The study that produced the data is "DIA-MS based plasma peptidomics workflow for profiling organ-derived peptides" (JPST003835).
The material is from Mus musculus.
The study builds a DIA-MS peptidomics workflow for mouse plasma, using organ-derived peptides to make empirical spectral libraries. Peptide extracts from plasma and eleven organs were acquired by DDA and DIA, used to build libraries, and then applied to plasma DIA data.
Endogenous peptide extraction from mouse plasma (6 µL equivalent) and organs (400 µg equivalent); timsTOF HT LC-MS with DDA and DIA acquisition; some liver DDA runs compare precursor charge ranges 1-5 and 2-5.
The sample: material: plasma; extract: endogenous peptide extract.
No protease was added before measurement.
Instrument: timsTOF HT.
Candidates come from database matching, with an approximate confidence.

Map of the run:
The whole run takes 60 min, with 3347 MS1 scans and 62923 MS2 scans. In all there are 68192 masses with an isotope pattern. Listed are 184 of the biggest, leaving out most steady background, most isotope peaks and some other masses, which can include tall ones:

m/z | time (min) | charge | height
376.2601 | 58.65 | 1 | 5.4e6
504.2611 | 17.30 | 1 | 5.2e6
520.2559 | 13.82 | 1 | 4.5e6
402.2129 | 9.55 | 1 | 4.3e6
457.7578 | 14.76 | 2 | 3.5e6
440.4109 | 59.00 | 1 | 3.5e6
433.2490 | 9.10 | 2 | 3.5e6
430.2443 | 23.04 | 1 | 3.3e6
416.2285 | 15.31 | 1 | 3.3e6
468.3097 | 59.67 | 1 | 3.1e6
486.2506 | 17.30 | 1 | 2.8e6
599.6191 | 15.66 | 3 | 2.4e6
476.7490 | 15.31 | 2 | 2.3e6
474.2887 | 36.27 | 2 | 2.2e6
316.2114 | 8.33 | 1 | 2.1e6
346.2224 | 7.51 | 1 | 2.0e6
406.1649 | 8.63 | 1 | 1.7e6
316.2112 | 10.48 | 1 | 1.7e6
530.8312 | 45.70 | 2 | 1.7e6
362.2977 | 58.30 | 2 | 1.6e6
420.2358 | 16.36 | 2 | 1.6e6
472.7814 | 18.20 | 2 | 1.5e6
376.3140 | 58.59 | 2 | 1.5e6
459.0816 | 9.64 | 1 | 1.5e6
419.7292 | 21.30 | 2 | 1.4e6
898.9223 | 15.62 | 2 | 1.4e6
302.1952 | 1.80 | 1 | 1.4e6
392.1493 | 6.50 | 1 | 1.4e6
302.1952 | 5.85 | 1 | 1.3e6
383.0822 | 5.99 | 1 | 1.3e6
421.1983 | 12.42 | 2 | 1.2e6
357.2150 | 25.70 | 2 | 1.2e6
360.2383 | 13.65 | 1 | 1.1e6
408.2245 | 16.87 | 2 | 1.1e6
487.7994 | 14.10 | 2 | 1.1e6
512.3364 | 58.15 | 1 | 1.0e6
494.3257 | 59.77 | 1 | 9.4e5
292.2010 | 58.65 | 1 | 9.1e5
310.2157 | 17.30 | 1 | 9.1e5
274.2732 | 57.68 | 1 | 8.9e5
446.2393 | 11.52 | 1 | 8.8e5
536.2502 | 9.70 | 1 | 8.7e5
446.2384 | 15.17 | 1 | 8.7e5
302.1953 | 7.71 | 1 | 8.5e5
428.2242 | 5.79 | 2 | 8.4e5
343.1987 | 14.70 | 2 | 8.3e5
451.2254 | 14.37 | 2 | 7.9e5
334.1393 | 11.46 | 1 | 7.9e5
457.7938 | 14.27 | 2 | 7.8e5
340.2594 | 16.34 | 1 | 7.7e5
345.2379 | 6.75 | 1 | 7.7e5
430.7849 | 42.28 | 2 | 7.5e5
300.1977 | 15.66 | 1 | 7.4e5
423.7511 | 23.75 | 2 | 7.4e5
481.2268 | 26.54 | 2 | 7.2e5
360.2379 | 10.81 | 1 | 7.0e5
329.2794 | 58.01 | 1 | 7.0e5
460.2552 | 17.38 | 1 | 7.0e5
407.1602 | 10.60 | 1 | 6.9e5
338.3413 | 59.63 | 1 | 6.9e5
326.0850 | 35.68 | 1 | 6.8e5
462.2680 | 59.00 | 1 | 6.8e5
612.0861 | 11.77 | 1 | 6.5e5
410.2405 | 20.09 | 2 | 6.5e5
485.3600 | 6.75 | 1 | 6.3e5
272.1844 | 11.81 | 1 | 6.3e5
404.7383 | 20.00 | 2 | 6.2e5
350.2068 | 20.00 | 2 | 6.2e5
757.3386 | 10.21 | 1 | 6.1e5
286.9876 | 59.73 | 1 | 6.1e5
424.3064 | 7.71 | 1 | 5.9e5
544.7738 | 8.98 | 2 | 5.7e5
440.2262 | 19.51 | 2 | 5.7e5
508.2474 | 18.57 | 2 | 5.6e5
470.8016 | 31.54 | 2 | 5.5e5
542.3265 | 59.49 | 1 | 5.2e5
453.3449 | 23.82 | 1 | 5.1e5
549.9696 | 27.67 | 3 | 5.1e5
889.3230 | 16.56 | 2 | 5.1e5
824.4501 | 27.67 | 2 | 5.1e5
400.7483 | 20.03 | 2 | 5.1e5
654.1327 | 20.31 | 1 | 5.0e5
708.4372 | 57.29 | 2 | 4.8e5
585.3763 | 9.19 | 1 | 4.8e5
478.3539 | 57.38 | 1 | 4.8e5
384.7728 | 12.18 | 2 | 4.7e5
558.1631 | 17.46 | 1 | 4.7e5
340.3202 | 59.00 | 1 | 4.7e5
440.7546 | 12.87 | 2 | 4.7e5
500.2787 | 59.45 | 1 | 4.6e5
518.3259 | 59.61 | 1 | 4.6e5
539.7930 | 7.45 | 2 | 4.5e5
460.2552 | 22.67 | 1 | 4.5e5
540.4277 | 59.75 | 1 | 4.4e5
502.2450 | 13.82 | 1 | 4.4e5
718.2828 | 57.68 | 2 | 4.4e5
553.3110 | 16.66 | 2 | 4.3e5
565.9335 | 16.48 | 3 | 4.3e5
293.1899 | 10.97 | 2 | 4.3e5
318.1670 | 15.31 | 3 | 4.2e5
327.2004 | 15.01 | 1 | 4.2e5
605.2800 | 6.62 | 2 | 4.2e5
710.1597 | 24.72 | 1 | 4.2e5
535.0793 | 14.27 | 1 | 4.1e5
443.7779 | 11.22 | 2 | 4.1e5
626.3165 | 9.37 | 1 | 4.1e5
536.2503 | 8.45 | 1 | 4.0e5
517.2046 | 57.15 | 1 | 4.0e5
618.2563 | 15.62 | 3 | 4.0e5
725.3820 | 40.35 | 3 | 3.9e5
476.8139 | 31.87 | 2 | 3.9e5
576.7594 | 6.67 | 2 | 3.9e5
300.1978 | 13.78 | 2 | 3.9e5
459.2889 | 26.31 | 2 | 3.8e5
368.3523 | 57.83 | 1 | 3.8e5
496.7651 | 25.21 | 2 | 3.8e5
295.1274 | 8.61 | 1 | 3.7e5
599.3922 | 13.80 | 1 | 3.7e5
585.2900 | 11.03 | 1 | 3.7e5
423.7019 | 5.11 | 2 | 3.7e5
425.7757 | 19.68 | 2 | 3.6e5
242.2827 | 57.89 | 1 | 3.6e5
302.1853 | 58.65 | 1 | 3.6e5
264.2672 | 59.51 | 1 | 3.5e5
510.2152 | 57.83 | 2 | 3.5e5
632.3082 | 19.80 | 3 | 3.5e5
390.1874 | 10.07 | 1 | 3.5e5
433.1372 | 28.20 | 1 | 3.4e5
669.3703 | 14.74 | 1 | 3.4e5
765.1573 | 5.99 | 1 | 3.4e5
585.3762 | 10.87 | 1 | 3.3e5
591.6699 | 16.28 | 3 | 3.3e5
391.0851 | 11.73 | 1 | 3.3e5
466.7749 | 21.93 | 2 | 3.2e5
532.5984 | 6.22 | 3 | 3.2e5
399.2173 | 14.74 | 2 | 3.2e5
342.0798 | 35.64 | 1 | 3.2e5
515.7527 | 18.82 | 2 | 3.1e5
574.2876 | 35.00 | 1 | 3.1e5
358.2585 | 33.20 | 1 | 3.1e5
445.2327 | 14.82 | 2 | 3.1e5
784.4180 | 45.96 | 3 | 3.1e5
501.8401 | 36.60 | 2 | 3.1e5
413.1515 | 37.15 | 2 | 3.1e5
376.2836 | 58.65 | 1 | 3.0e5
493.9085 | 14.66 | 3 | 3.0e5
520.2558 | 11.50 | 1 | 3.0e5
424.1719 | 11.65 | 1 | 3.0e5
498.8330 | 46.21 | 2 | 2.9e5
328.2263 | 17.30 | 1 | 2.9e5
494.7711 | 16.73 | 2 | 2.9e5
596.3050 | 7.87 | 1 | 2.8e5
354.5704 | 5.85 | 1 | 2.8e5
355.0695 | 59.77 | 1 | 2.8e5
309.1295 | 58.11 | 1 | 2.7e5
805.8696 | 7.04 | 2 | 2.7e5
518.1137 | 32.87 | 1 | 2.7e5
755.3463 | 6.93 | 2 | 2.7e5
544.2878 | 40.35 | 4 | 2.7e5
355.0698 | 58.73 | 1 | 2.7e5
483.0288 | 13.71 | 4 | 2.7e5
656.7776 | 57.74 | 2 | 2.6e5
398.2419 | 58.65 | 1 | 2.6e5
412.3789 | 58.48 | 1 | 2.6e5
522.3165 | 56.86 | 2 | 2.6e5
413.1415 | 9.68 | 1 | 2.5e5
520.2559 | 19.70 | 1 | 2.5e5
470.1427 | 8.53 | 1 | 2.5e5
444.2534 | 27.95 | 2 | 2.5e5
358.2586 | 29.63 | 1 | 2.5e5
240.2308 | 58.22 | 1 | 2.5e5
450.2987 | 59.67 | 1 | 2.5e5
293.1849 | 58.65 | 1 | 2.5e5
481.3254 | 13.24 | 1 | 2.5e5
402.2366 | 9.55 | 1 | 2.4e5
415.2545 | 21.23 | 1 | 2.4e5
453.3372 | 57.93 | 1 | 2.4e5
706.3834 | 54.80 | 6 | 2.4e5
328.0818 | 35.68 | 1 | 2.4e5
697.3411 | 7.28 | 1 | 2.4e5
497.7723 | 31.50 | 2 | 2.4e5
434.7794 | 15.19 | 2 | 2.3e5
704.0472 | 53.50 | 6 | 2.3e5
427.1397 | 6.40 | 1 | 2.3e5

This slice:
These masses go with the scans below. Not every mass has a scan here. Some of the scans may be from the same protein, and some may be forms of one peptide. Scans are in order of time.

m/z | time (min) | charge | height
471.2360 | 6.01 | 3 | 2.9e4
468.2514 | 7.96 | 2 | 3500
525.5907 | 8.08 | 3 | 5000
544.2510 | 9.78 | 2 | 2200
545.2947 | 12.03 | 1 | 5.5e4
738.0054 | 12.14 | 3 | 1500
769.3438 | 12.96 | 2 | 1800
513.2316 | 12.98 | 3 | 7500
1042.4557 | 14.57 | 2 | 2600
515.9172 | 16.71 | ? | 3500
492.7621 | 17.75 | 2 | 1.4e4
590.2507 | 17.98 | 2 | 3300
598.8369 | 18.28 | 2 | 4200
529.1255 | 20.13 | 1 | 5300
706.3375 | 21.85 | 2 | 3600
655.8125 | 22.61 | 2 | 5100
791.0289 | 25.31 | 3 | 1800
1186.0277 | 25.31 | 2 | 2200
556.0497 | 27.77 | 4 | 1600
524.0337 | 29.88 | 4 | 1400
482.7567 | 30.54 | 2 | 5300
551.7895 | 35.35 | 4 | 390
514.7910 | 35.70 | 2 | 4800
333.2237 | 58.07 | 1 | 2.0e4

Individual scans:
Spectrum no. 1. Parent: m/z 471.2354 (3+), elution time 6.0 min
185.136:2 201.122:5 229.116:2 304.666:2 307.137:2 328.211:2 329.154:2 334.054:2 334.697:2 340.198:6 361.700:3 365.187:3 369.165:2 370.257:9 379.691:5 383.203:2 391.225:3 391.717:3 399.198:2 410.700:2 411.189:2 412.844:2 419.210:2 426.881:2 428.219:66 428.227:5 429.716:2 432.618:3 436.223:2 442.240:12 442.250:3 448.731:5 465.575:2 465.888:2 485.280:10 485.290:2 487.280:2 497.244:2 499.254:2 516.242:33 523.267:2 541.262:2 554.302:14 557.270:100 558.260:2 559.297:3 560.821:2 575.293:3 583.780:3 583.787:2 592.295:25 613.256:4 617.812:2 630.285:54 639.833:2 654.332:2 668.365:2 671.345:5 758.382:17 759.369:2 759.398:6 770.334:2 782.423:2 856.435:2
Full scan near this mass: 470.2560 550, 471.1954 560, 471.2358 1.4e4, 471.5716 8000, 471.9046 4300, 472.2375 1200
Top candidate: DIGRDPKNPRED (secure)
From: Complement factor B (Cfb, P04186)
Fragment matches: y4 = 516.242; y5 = 630.285; y6 = 758.382; y6²⁺ = 379.691; y7²⁺ = 428.219; y10²⁺ = 592.295; b2 = 229.116; b4 = 442.240; b5 = 557.270; b6 = 654.332; b7 = 782.423; b7²⁺ = 391.717; b8²⁺ = 448.731; b11²⁺ = 639.833; y5-NH3 = 613.256; y5-NH3²⁺ = 307.137; y7-H2O²⁺ = 419.210; y10-NH3²⁺ = 583.780; b7-NH3²⁺ = 383.203; a2 = 201.122; internal PKN = 340.198; internal NPRE = 497.244

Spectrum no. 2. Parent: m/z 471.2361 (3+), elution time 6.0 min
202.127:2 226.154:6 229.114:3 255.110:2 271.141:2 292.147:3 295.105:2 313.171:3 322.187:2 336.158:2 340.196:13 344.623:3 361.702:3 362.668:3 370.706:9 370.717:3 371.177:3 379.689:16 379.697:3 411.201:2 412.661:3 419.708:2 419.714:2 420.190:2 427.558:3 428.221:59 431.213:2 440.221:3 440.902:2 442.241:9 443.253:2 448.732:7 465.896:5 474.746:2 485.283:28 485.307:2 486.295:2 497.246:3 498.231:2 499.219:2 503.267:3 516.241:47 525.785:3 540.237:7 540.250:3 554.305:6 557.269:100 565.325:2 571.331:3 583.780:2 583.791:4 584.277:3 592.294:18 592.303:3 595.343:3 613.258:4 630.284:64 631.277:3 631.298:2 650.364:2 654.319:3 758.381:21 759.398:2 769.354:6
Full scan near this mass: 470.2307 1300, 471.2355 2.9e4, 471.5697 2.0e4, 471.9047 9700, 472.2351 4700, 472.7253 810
The same precursor as scan 1 and at about the same time. The peaks in common include that scan's b6, b8²⁺, y4, y5, y6, y6²⁺, y7²⁺ and y10²⁺.
Top candidate: DIGRDPKNPRED (secure)
From: Complement factor B (Cfb, P04186)
Fragment matches: y4 = 516.241; y5 = 630.284; y6 = 758.381; y6²⁺ = 379.697; y7²⁺ = 428.221; y10²⁺ = 592.294; b2 = 229.114; b4 = 442.241; b5 = 557.269; b6 = 654.319; b8²⁺ = 448.732; y4-H2O = 498.231; y4-NH3 = 499.219; y5-NH3 = 613.258; y6-NH3²⁺ = 371.177; y7-NH3²⁺ = 419.708; y10-NH3²⁺ = 583.780; b5-NH3 = 540.237; b8-NH3²⁺ = 440.221; internal PK = 226.154; internal PKN = 340.196; internal NPRE = 497.246; y10-NH3²⁺+i = 584.277

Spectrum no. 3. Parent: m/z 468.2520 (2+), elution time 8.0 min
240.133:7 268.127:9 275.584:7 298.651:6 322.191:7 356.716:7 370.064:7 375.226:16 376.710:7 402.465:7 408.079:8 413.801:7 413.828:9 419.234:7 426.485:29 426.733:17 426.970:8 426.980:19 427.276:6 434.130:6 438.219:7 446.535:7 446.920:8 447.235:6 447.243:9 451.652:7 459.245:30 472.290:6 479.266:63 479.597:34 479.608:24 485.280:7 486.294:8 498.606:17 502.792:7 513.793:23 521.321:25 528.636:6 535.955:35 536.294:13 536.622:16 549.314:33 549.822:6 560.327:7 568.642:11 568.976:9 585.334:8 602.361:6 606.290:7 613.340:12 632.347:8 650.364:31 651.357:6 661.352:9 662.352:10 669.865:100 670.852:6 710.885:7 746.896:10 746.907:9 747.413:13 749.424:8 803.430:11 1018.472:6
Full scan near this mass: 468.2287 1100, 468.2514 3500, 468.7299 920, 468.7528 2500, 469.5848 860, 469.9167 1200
Top candidate: EGVEAKRF (secure)
From: Fatty acid-binding protein, intestinal (Fabp2, P55050)
Fragment matches: y2 = 322.191; y4 = 521.321; y5 = 650.364; y6 = 749.424; y6²⁺ = 375.226; y5-H2O = 632.347; b3-H2O = 268.127; b6-H2O²⁺ = 298.651; b7-H2O²⁺ = 376.710; p-H2O²⁺ = 459.245

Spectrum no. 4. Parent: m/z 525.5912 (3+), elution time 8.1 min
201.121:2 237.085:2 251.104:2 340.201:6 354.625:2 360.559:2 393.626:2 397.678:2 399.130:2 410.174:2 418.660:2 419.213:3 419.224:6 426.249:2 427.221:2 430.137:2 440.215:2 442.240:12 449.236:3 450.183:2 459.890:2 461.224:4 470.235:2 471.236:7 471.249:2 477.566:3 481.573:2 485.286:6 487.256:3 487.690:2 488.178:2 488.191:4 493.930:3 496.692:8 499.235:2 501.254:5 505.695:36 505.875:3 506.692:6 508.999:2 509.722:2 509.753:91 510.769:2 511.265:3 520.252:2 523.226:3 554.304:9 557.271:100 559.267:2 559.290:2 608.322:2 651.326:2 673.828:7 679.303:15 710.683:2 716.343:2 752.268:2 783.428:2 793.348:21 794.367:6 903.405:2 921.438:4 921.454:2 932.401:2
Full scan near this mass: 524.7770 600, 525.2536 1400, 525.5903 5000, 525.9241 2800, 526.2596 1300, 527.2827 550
Against scan 2, this peptide measures about 163.07 Da heavier. The peaks in common include that scan's b4 and b5. Moved by the same mass, divided by the ion's charge: scan 2's y4 to 679.303 (y5 here), y5 to 793.348 (y6 here), y6 to 921.438 (y7 here), y6²⁺ to 461.224 (y7²⁺ here), y7²⁺ to 509.753 (y8²⁺ here).
Top candidate: DIGRDPKNPREDY (secure)
From: Complement factor B (Cfb, P04186)
Fragment matches: y5 = 679.303; y6 = 793.348; y7 = 921.438; y7²⁺ = 461.224; y8²⁺ = 509.753; y11²⁺ = 673.828; b4 = 442.240; b5 = 557.271; b8-NH3²⁺ = 440.215; a2 = 201.121; internal PKN = 340.201

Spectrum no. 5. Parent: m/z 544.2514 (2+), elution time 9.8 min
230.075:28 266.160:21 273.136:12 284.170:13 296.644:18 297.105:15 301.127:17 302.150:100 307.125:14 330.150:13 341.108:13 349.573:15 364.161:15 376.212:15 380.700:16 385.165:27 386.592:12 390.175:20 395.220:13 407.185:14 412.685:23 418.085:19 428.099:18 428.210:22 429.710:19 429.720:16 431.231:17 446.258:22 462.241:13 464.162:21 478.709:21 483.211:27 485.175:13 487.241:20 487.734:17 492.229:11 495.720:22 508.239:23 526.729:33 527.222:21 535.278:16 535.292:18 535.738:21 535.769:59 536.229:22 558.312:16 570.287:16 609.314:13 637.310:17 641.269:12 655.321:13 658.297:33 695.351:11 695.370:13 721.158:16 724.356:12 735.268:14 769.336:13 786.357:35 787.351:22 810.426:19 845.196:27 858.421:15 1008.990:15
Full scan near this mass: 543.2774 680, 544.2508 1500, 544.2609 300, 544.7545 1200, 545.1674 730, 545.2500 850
Top candidate: NDYHKQPW (secure)
From: Complement factor B (Cfb, P04186)
Fragment matches: y2 = 302.150; y4 = 558.312; y5 = 695.370; y6 = 858.421; y6²⁺ = 429.720; b2 = 230.075; b5 = 658.297; b6 = 786.357; y7-NH3²⁺ = 478.709; b5-NH3 = 641.269; b6-NH3 = 769.336; b6-NH3²⁺ = 385.165; p-NH3²⁺ = 535.738

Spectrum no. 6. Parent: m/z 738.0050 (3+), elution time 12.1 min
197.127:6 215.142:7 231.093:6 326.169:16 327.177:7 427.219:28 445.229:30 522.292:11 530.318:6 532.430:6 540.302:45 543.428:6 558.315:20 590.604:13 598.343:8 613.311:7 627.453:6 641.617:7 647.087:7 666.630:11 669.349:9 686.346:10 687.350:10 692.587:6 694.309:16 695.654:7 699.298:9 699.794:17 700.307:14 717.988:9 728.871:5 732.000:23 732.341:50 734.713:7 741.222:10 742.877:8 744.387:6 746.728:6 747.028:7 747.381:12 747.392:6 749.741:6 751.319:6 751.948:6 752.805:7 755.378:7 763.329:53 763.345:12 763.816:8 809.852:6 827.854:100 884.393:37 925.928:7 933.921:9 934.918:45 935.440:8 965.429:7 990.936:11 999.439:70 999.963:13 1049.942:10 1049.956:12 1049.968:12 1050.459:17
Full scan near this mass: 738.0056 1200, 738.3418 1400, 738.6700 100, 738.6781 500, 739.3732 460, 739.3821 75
Top candidate: LTETIEGADAEDGHSPGEQQK (probable)
From: Complement factor B (Cfb, P04186)
Fragment matches: y6 = 686.346; y13²⁺ = 699.298; y15²⁺ = 763.329; y16²⁺ = 827.854; y17²⁺ = 884.393; y18²⁺ = 934.918; y19²⁺ = 999.439; y19³⁺ = 666.630; y20²⁺ = 1049.956; y20³⁺ = 700.307; b2 = 215.142; b4 = 445.229; b5 = 558.315; b6 = 687.350; b7 = 744.387; y7-H2O = 755.378; y19-NH3²⁺ = 990.936; b2-H2O = 197.127; b3-H2O = 326.169; b4-H2O = 427.219; b5-H2O = 540.302; b6-H2O = 669.349; a5 = 530.318; p-H2O³⁺ = 732.000; p-NH3³⁺ = 732.341; y20²⁺+i = 1050.459

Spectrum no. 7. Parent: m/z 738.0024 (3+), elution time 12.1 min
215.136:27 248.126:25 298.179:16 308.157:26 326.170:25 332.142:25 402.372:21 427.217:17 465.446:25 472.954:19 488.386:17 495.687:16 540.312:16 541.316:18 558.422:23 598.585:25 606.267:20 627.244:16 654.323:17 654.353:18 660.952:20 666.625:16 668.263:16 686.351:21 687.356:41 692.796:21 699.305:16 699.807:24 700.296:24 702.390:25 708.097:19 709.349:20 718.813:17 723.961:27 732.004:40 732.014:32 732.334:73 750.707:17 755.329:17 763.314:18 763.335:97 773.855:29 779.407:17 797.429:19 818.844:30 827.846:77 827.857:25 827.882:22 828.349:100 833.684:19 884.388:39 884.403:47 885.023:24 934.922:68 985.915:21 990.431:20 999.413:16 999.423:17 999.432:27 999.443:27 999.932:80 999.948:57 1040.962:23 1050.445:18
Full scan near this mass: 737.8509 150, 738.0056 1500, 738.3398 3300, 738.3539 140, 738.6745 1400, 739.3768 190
The same precursor as scan 6 and at about the same time. Shared peaks include scan 6's y6, y13²⁺, y15²⁺, y16²⁺, y17²⁺, y18²⁺, y19²⁺ and y19³⁺.
Top candidate: LTETIEGADAEDGHSPGEQQK (probable)
From: Complement factor B (Cfb, P04186)
Fragment matches: y6 = 686.351; y11²⁺ = 606.267; y13²⁺ = 699.305; y15²⁺ = 763.335; y16²⁺ = 827.846; y17²⁺ = 884.388; y18²⁺ = 934.922; y19²⁺ = 999.443; y19³⁺ = 666.625; b2 = 215.136; b6 = 687.356; y16-H2O²⁺ = 818.844; y19-H2O²⁺ = 990.431; y20-H2O²⁺ = 1040.962; b3-H2O = 326.170; b4-H2O = 427.217; b5-H2O = 540.312; p-H2O³⁺ = 732.004; p-NH3³⁺ = 732.334; y13²⁺+i = 699.807; y16²⁺+i = 828.349; y19²⁺+i = 999.948

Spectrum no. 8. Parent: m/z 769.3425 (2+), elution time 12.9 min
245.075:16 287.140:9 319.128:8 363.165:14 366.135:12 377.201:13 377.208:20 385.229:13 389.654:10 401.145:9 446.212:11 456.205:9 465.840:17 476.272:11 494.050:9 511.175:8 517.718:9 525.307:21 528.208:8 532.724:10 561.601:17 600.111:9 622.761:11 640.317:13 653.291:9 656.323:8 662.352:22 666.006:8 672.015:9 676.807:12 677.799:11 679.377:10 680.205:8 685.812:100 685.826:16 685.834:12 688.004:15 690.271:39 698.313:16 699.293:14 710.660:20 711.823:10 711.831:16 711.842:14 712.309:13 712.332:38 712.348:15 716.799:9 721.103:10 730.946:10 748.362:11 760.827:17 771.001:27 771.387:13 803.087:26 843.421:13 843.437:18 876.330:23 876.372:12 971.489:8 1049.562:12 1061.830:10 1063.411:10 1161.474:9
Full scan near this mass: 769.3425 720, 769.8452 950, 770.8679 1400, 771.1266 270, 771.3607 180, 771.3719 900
Top candidate: DERSSDADWVTEK (secure)
From: Complement factor B (Cfb, P04186)
Fragment matches: y3 = 377.201; y4 = 476.272; y5 = 662.352; y12²⁺ = 711.831; b2 = 245.075; b6 = 690.271; b8 = 876.330; b10 = 1161.474; b11-H2O²⁺ = 622.761; p-NH3²⁺ = 760.827

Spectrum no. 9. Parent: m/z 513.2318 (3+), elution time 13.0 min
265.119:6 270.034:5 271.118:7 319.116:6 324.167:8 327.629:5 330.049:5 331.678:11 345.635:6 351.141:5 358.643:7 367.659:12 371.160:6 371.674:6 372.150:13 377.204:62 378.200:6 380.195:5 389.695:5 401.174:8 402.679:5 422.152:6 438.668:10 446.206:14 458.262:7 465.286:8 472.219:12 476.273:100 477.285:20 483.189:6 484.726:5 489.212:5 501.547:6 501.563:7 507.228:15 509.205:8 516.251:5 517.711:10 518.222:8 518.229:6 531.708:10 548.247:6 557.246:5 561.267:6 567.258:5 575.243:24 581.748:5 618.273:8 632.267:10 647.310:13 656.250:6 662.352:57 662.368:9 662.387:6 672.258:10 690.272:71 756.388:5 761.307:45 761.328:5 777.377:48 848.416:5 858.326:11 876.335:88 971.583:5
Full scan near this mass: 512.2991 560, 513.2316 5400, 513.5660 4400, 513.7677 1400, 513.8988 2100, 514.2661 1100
The same neutral mass as scan 8, in a different charge state and at about the same time. The peaks in common include that scan's b6, b8, y3, y4 and y5.
Top candidate: DERSSDADWVTEK (secure)
From: Complement factor B (Cfb, P04186)
Fragment matches: y3 = 377.204; y4 = 476.273; y5 = 662.352; y5²⁺ = 331.678; y6 = 777.377; y7 = 848.416; y11²⁺ = 647.310; b3 = 401.174; b5 = 575.243; b6 = 690.272; b6²⁺ = 345.635; b7 = 761.307; b8 = 876.335; b8²⁺ = 438.668; b9²⁺ = 531.708; y4-H2O = 458.262; b6-H2O = 672.258; b7-H2O²⁺ = 372.150; b8-H2O = 858.326; p-H2O³⁺ = 507.228; internal ADWV = 472.219

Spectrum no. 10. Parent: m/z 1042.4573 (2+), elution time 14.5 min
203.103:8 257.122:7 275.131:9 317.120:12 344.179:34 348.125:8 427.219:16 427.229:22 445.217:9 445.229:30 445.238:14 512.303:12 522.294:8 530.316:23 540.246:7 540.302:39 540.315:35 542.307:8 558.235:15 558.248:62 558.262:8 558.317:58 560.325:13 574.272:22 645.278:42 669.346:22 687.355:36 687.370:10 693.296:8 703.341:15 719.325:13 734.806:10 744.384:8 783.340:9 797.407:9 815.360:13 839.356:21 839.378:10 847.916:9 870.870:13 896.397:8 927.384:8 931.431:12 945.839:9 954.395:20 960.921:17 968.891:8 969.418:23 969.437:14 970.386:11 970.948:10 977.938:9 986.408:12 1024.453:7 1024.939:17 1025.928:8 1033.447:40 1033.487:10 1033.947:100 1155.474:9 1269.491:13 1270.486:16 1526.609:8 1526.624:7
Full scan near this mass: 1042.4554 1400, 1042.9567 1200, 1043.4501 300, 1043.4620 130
Relative to scan 6, the neutral mass is about 128.09 Da lighter. The peaks in common include that scan's b4, b5, b6 and b7. Shifted by that mass, divided by the ion's charge: scan 6's y6 to 558.248 (y5 here), y18²⁺ to 870.870 (y17²⁺ here).
Top candidate: LTETIEGADAEDGHSPGEQQ (secure)
From: Complement factor B (Cfb, P04186)
Fragment matches: y2 = 275.131; y5 = 558.248; y6 = 645.278; y8 = 839.356; y9 = 954.395; y12 = 1269.491; y15 = 1526.609; y17²⁺ = 870.870; b3 = 344.179; b4 = 445.229; b5 = 558.317; b6 = 687.355; b7 = 744.384; b19²⁺ = 969.418; y2-H2O = 257.122; y5-H2O = 540.246; b4-H2O = 427.219; b5-H2O = 540.302; b6-H2O = 669.346; b8-H2O = 797.407; b18-H2O²⁺ = 896.397; b19-NH3²⁺ = 960.921; a5 = 530.316; p-H2O²⁺ = 1033.447; p-NH3²⁺ = 1033.947; y12+i = 1270.486

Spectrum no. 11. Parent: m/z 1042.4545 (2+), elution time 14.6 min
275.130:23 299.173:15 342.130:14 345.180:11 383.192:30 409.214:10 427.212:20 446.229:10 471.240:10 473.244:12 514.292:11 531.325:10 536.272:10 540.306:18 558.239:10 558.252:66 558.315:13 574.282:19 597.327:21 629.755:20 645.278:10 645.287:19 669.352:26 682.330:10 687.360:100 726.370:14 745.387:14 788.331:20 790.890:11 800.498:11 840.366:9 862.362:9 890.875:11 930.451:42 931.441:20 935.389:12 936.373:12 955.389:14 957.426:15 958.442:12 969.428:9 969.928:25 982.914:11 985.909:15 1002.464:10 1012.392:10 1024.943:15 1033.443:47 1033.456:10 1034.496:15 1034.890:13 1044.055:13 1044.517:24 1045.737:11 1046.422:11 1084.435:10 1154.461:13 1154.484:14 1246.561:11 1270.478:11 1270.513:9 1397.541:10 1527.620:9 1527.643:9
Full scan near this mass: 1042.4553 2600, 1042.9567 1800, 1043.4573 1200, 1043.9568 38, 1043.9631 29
Same precursor as scan 10 and at about the same time. Shared peaks include scan 10's b5, b6, b19²⁺, y2, y5 and y6.
Top candidate: LTETIEGADAEDGHSPGEQQ (probable)
From: Complement factor B (Cfb, P04186)
Fragment matches: y2 = 275.130; y5 = 558.252; y6 = 645.287; y11 = 1154.461; y14 = 1397.541; y18²⁺ = 935.389; y19²⁺ = 985.909; b5 = 558.315; b6 = 687.360; b9 = 930.451; b19²⁺ = 969.428; y9-H2O = 936.373; y17-NH3²⁺ = 862.362; b4-H2O = 427.212; b5-H2O = 540.306; b6-H2O = 669.352; b7-H2O = 726.370; p-H2O²⁺ = 1033.456

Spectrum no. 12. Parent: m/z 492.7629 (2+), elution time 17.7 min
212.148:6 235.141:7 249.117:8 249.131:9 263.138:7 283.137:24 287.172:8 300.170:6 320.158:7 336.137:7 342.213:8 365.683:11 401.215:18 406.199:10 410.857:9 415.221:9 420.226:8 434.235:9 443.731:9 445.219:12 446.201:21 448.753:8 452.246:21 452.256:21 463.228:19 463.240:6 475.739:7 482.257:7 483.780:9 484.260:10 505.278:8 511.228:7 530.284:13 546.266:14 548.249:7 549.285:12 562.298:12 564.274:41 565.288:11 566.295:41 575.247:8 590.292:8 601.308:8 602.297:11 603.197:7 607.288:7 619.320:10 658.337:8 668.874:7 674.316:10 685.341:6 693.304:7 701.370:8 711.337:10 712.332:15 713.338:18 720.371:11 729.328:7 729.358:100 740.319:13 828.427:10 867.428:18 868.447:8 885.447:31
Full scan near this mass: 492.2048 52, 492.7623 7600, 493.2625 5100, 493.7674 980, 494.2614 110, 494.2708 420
Top candidate: VGVYNGKTF (secure)
From: Small ribosomal subunit protein uS19 (Rps15, P62843)
Fragment matches: y4 = 452.246; y5 = 566.295; y6 = 729.358; y7 = 828.427; y8 = 885.447; b6 = 590.292; y4-H2O = 434.235; y6-NH3 = 712.332; y7-NH3²⁺ = 406.199; y8-H2O = 867.428; b4-H2O = 401.215; b7-NH3 = 701.370; a6 = 562.298; internal GKT = 287.172; internal GVY = 320.158; internal YNGK = 463.228

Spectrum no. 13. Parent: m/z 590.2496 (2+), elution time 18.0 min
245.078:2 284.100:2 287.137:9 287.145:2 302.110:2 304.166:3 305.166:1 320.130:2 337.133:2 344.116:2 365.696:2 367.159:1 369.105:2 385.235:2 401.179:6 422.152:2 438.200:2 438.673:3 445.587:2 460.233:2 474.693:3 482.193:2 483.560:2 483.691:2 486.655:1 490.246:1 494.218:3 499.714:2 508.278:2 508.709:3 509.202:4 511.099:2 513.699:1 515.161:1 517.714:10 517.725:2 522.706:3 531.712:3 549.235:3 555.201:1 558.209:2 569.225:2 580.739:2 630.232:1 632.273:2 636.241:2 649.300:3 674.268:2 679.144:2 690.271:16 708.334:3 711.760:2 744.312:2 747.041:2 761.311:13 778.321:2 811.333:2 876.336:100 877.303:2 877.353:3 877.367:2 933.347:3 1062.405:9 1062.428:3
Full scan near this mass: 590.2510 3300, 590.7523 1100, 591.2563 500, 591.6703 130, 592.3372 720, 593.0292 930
Compared with scan 8, the neutral mass is about 358.19 Da lighter. Recurring here: that scan's b2, b6 and b8. Shifted by that mass: scan 8's y5 to 304.166 (y2 here).
Top candidate: DERSSDADWV (secure)
From: Complement factor B (Cfb, P04186)
Fragment matches: y2 = 304.166; b2 = 245.078; b3 = 401.179; b6 = 690.271; b7 = 761.311; b8 = 876.336; b8²⁺ = 438.673; b9²⁺ = 531.712; b9-H2O²⁺ = 522.706

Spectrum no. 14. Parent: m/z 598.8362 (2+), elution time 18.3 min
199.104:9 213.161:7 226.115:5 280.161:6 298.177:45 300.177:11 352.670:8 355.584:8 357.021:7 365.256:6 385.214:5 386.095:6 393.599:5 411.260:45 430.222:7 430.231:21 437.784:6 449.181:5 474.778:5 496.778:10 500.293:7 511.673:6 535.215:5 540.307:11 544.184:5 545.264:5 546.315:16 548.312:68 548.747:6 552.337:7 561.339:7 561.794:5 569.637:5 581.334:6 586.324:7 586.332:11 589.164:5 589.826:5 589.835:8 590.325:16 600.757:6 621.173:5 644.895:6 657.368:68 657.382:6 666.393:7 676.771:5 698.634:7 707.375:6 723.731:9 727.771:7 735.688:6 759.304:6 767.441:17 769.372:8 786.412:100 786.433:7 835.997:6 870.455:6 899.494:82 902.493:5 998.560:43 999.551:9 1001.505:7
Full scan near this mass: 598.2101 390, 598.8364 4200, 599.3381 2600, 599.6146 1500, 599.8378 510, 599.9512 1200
Top candidate: TPVLEARPQVS (secure)
From: Complement factor B (Cfb, P04186)
Fragment matches: y4 = 430.231; y5 = 586.332; y6 = 657.368; y7 = 786.412; y8 = 899.494; y9 = 998.560; y10²⁺ = 548.312; b2 = 199.104; b3 = 298.177; b4 = 411.260; b5 = 540.307; b7 = 767.441; b9²⁺ = 496.778; b10²⁺ = 546.315; p-H2O²⁺ = 589.826; p-NH3²⁺ = 590.325; internal VL = 213.161; internal PVLEAR = 666.393

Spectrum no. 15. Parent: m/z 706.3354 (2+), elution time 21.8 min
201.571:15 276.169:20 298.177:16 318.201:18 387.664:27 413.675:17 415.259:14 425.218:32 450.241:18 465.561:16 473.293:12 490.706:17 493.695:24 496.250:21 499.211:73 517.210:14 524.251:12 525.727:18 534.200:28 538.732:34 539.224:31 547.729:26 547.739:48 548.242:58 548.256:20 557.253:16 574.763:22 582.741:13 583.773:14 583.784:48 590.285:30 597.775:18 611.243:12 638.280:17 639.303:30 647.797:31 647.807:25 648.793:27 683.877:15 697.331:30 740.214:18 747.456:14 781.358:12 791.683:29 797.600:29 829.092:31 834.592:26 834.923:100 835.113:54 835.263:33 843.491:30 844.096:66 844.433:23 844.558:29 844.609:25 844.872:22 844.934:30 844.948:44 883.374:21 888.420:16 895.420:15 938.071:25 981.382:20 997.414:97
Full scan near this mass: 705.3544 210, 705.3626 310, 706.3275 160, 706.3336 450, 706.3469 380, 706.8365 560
Top candidate: TDGLHNMGGNPVTV (secure)
From: Complement factor B (Cfb, P04186)
Fragment matches: y3 = 318.201; y4 = 415.259; y9 = 888.420; b5 = 524.251; b6 = 638.280; b8²⁺ = 413.675; b9 = 883.374; b10 = 997.414; b10²⁺ = 499.211; b11²⁺ = 547.739; b13²⁺ = 647.797; b10-NH3²⁺ = 490.706; b11-H2O²⁺ = 538.732; b11-NH3²⁺ = 539.224; a5 = 496.250; p-H2O²⁺ = 697.331; internal PVT = 298.177; b11²⁺+i = 548.242

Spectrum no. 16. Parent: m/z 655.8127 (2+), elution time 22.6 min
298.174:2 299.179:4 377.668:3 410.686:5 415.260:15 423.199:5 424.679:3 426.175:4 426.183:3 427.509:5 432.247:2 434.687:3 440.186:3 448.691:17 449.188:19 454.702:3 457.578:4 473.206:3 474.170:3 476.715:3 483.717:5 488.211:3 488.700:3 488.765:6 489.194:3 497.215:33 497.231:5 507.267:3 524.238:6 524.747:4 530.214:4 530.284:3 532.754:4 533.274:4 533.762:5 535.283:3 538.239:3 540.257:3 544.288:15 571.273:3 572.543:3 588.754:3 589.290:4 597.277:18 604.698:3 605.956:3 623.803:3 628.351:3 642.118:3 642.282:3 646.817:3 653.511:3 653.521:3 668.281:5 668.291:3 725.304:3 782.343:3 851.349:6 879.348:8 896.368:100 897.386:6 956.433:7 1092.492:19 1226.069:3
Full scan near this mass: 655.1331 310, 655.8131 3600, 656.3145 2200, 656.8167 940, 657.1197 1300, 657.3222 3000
Relative to scan 15, the neutral mass is about 101.05 Da lighter. Shared peaks include scan 15's y4. Shifted by that mass, divided by the ion's charge: that scan's b5 to 423.199 (b4 here), b10 to 896.368 (b9 here), b10²⁺ to 448.691 (b9²⁺ here), b11²⁺ to 497.215 (b10²⁺ here), b13²⁺ to 597.277 (b12²⁺ here).
Top candidate: DGLHNMGGNPVTV (secure)
From: Complement factor B (Cfb, P04186)
Fragment matches: y4 = 415.260; b4 = 423.199; b6 = 668.281; b7 = 725.304; b9 = 896.368; b9²⁺ = 448.691; b10²⁺ = 497.215; b11 = 1092.492; b12²⁺ = 597.277; y12-H2O²⁺ = 589.290; b9-NH3 = 879.348; b10-H2O²⁺ = 488.211; b10-NH3²⁺ = 488.700; b11-NH3²⁺ = 538.239; b12-NH3²⁺ = 588.754; internal PVT = 298.174; b9²⁺+i = 449.188

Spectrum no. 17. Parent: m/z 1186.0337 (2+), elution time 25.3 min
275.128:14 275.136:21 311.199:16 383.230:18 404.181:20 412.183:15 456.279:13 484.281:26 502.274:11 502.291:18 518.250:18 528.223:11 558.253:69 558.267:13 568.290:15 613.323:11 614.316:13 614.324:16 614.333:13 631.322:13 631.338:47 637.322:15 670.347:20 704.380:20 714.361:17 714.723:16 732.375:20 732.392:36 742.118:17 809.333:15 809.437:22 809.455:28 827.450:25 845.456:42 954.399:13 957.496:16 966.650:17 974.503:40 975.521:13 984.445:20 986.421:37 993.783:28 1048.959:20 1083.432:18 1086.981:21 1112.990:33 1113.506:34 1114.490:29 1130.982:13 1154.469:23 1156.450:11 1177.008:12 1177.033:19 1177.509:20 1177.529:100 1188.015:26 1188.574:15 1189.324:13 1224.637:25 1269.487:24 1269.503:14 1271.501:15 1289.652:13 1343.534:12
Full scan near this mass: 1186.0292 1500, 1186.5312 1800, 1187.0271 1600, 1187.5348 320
Against scan 10, this peptide measures about 287.15 Da heavier. Shared peaks include scan 10's y2, y5, y9 and y12. Shifted by that mass, divided by the ion's charge: scan 10's b3 to 631.322 (b6 here), b4 to 732.375 (b7 here), b5 to 845.456 (b8 here), b6 to 974.503 (b9 here), b19²⁺ to 1112.990 (b22²⁺ here).
Top candidate: LSSLTETIEGADAEDGHSPGEQQ (secure)
From: Complement factor B (Cfb, P04186)
Fragment matches: y2 = 275.136; y3 = 404.181; y5 = 558.253; y9 = 954.399; y10 = 1083.432; y11 = 1154.469; y12 = 1269.503; b5 = 502.291; b6 = 631.322; b7 = 732.375; b8 = 845.456; b9 = 974.503; b20²⁺ = 984.445; b21²⁺ = 1048.959; b22²⁺ = 1112.990; b4-H2O = 383.230; b5-H2O = 484.281; b6-H2O = 613.323; b7-H2O = 714.361; b8-H2O = 827.450; a7 = 704.380; p-H2O²⁺ = 1177.033; p-NH3²⁺ = 1177.509; internal PGEQ = 412.183

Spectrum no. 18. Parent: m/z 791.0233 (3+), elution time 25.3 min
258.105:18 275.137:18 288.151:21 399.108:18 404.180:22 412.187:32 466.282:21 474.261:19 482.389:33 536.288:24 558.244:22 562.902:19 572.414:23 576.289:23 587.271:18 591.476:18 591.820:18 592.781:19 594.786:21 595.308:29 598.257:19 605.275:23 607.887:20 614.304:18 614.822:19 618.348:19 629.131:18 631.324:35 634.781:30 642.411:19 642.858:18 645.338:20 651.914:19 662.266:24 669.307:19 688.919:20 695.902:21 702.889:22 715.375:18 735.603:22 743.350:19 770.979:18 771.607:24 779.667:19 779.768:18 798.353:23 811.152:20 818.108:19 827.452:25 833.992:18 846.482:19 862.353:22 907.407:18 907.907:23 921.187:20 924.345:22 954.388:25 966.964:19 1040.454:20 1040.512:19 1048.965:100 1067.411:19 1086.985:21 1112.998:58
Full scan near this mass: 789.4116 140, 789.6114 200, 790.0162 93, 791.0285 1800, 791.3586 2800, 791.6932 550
Same neutral mass as scan 17, in a different charge state and at about the same time. Shared peaks include that scan's b6, b21²⁺, b22²⁺, y2, y3, y5 and y9.
Top candidate: LSSLTETIEGADAEDGHSPGEQQ (probable)
From: Complement factor B (Cfb, P04186)
Fragment matches: y2 = 275.137; y3 = 404.180; y5 = 558.244; y9 = 954.388; b3 = 288.151; b6 = 631.324; b18²⁺ = 907.407; b21²⁺ = 1048.965; b22²⁺ = 1112.998; y2-NH3 = 258.105; y13-NH3²⁺ = 662.266; y17-NH3²⁺ = 862.353; b8-H2O = 827.452; b18²⁺+i = 907.907

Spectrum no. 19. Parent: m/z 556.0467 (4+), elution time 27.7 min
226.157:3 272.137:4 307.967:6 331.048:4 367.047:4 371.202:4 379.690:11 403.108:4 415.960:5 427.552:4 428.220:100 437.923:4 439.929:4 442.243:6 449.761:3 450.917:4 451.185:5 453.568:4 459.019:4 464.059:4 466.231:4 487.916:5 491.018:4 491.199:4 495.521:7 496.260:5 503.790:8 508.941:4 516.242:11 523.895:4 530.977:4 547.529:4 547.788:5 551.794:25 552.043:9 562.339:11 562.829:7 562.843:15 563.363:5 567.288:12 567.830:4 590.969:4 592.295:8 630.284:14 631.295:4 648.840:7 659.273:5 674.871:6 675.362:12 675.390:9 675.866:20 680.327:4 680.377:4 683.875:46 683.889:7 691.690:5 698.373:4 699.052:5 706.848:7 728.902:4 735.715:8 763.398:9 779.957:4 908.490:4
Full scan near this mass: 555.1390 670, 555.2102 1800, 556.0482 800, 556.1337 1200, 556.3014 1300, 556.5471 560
Relative to scan 2, the neutral mass is about 809.47 Da heavier. The peaks in common include that scan's y4, y5, y6²⁺, y7²⁺ and y10²⁺.
Top candidate: QDIRALLDIGRDPKNPRED (probable)
From: Complement factor B (Cfb, P04186)
Fragment matches: y4 = 516.242; y5 = 630.284; y6²⁺ = 379.690; y7²⁺ = 428.220; y10²⁺ = 592.295; y11²⁺ = 648.840; y18³⁺ = 698.373; b12²⁺ = 683.875; b5-NH3 = 567.288; b6-NH3 = 680.377; b8-NH3 = 908.490; b12-H2O²⁺ = 674.871; b12-NH3²⁺ = 675.362; p-NH3⁴⁺ = 551.794; internal PK = 226.157; internal RD = 272.137; internal DIGR = 442.243; p-NH3⁴⁺+i = 552.043; b12-NH3²⁺+i = 675.866

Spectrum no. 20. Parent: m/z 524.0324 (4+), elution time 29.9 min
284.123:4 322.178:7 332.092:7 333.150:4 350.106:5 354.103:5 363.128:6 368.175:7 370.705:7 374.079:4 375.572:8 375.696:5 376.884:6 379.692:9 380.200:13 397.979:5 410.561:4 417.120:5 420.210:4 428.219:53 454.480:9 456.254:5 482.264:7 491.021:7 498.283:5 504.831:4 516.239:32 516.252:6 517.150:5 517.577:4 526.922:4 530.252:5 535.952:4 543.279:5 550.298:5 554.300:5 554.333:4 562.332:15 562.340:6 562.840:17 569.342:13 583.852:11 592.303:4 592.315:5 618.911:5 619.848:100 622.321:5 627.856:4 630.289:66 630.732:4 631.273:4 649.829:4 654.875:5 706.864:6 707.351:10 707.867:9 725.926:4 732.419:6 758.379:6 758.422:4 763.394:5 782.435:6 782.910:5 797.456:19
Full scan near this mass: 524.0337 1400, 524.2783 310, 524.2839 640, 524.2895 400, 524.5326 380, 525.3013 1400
Relative to scan 19, the neutral mass is about 128.06 Da lighter. The peaks in common include that scan's y4, y5, y6²⁺, y7²⁺ and y10²⁺. Moved by the same mass, divided by the ion's charge: that scan's b12²⁺ to 619.848 (b11²⁺ here).
Top candidate: DIRALLDIGRDPKNPRED (secure)
From: Complement factor B (Cfb, P04186)
Fragment matches: y4 = 516.239; y5 = 630.289; y6 = 758.379; y6²⁺ = 379.692; y7²⁺ = 428.219; y10²⁺ = 592.303; b4 = 456.254; b5 = 569.342; b7 = 797.456; b10²⁺ = 562.332; b11²⁺ = 619.848; b13²⁺ = 732.419

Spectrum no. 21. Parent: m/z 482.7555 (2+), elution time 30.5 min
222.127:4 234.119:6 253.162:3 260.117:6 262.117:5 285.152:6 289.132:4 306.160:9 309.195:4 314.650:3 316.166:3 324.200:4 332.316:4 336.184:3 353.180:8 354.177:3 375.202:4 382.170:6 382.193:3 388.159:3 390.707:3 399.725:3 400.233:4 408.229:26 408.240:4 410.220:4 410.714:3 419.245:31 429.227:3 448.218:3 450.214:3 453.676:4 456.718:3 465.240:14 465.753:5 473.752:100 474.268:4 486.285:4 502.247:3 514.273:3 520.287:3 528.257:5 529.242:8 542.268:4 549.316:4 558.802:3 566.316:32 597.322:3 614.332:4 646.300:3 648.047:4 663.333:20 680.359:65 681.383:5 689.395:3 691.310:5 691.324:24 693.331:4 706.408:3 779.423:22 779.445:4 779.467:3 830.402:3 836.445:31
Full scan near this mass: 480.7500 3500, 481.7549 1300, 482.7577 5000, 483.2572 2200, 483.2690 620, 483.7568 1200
Top candidate: QGVNFLRM (secure)
From: Charged multivesicular body protein 1B1 (Chmp1b1, Q99LU0)
Fragment matches: y2 = 306.160; y3 = 419.245; y4 = 566.316; y5 = 680.359; y6 = 779.423; y7 = 836.445; b3 = 285.152; b7²⁺ = 408.229; y2-NH3 = 289.132; y5-NH3 = 663.333; y7-NH3²⁺ = 410.220; b4-NH3 = 382.170; b5-H2O = 528.257; b5-NH3 = 529.242; p-H2O²⁺ = 473.752; internal NF = 262.117; internal NFL = 375.202

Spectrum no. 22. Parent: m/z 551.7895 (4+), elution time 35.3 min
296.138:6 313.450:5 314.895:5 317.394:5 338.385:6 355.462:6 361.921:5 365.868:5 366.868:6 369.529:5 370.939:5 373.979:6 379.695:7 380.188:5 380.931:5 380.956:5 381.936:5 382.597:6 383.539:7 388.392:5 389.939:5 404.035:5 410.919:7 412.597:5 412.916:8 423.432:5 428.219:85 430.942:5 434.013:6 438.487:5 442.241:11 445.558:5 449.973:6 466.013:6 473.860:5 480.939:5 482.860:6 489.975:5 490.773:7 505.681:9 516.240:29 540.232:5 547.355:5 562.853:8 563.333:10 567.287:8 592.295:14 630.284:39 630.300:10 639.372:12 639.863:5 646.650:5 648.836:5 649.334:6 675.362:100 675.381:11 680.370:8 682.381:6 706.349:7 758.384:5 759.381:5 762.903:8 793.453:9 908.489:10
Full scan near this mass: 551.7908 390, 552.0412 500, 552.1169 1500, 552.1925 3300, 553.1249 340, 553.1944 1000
Relative to scan 19, this peptide measures about 17.03 Da lighter. The peaks in common include that scan's y4, y5, y6²⁺, y7²⁺, y10²⁺ and y11²⁺. Shifted by that mass, divided by the ion's charge: that scan's b12²⁺ to 675.362.
Top candidate: [Gln->pyro-Glu]-QDIRALLDIGRDPKNPRED (secure)
From: Complement factor B (Cfb, P04186)
Fragment matches: y4 = 516.240; y5 = 630.284; y6 = 758.384; y6²⁺ = 379.695; y7²⁺ = 428.219; y10²⁺ = 592.295; y11²⁺ = 648.836; y12²⁺ = 706.349; y13²⁺ = 762.903; b5 = 567.287; b6 = 680.370; b7 = 793.453; b8 = 908.489; b12²⁺ = 675.362; internal DIGR = 442.241; y11²⁺+i = 649.334

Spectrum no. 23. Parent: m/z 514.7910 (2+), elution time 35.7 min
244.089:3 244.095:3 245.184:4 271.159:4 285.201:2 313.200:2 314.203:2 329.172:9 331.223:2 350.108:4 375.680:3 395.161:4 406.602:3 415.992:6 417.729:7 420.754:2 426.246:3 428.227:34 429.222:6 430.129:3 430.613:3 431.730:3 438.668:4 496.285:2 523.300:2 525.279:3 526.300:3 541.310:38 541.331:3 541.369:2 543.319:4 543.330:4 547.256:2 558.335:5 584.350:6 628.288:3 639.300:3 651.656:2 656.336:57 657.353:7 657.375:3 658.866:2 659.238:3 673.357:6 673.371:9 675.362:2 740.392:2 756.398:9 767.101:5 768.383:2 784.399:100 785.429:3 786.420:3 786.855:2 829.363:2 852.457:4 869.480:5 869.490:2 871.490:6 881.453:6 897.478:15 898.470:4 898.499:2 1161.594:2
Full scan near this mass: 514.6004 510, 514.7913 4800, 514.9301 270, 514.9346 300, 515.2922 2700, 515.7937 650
Top candidate: RGVDLDQLL (secure)
From: Small ribosomal subunit protein uS19 (Rps15, P62843)
Fragment matches: y2 = 245.184; b3 = 313.200; b4 = 428.227; b5 = 541.310; b5²⁺ = 271.159; b6 = 656.336; b7 = 784.399; b8 = 897.478; b5-H2O = 523.300; a3 = 285.201; a7 = 756.398; a8 = 869.490; internal DQ = 244.095

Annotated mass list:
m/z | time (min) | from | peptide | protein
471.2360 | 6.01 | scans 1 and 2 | DIGRDPKNPRED | Cfb
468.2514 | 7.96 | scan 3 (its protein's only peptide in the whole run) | EGVEAKRF | Fabp2 (rests on one peptide)
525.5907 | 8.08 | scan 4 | DIGRDPKNPREDY | Cfb
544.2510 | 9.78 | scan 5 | NDYHKQPW | Cfb
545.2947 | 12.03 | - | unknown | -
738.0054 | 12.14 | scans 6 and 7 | LTETIEGADAEDGHSPGEQQK | Cfb
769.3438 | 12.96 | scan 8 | DERSSDADWVTEK | Cfb
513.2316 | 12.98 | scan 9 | DERSSDADWVTEK | Cfb
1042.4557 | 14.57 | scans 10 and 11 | LTETIEGADAEDGHSPGEQQ | Cfb
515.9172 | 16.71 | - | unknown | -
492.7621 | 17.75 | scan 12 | VGVYNGKTF | Rps15
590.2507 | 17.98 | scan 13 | DERSSDADWV | Cfb
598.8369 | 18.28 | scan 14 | TPVLEARPQVS | Cfb
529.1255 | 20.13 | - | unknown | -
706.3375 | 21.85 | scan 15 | TDGLHNMGGNPVTV | Cfb
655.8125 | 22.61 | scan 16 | DGLHNMGGNPVTV | Cfb
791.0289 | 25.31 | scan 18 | LSSLTETIEGADAEDGHSPGEQQ | Cfb
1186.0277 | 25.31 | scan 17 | LSSLTETIEGADAEDGHSPGEQQ | Cfb
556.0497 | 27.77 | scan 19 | QDIRALLDIGRDPKNPRED | Cfb
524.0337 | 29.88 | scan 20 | DIRALLDIGRDPKNPRED | Cfb
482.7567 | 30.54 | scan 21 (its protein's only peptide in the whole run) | QGVNFLRM | Chmp1b1 (rests on one peptide)
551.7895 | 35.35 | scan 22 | [Gln->pyro-Glu]-QDIRALLDIGRDPKNPRED | Cfb
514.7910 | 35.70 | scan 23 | RGVDLDQLL | Rps15
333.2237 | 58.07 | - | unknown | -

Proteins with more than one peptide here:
- Scans 1, 2, 4, 5, 6, 7, 8, 9, 10, 11, 13, 14, 15, 16, 17, 18, 19, 20 and 22: 13 peptides of Complement factor B (Cfb, P04186). These scans cover residues 23-33, 232-255, 323-335, 385-398, 400-419 and 485-492 of its 761 residues.
- Scans 12 and 23: 2 peptides of Small ribosomal subunit protein uS19 (Rps15, P62843). These scans cover residues 18-26 and 94-102 of its 145 residues.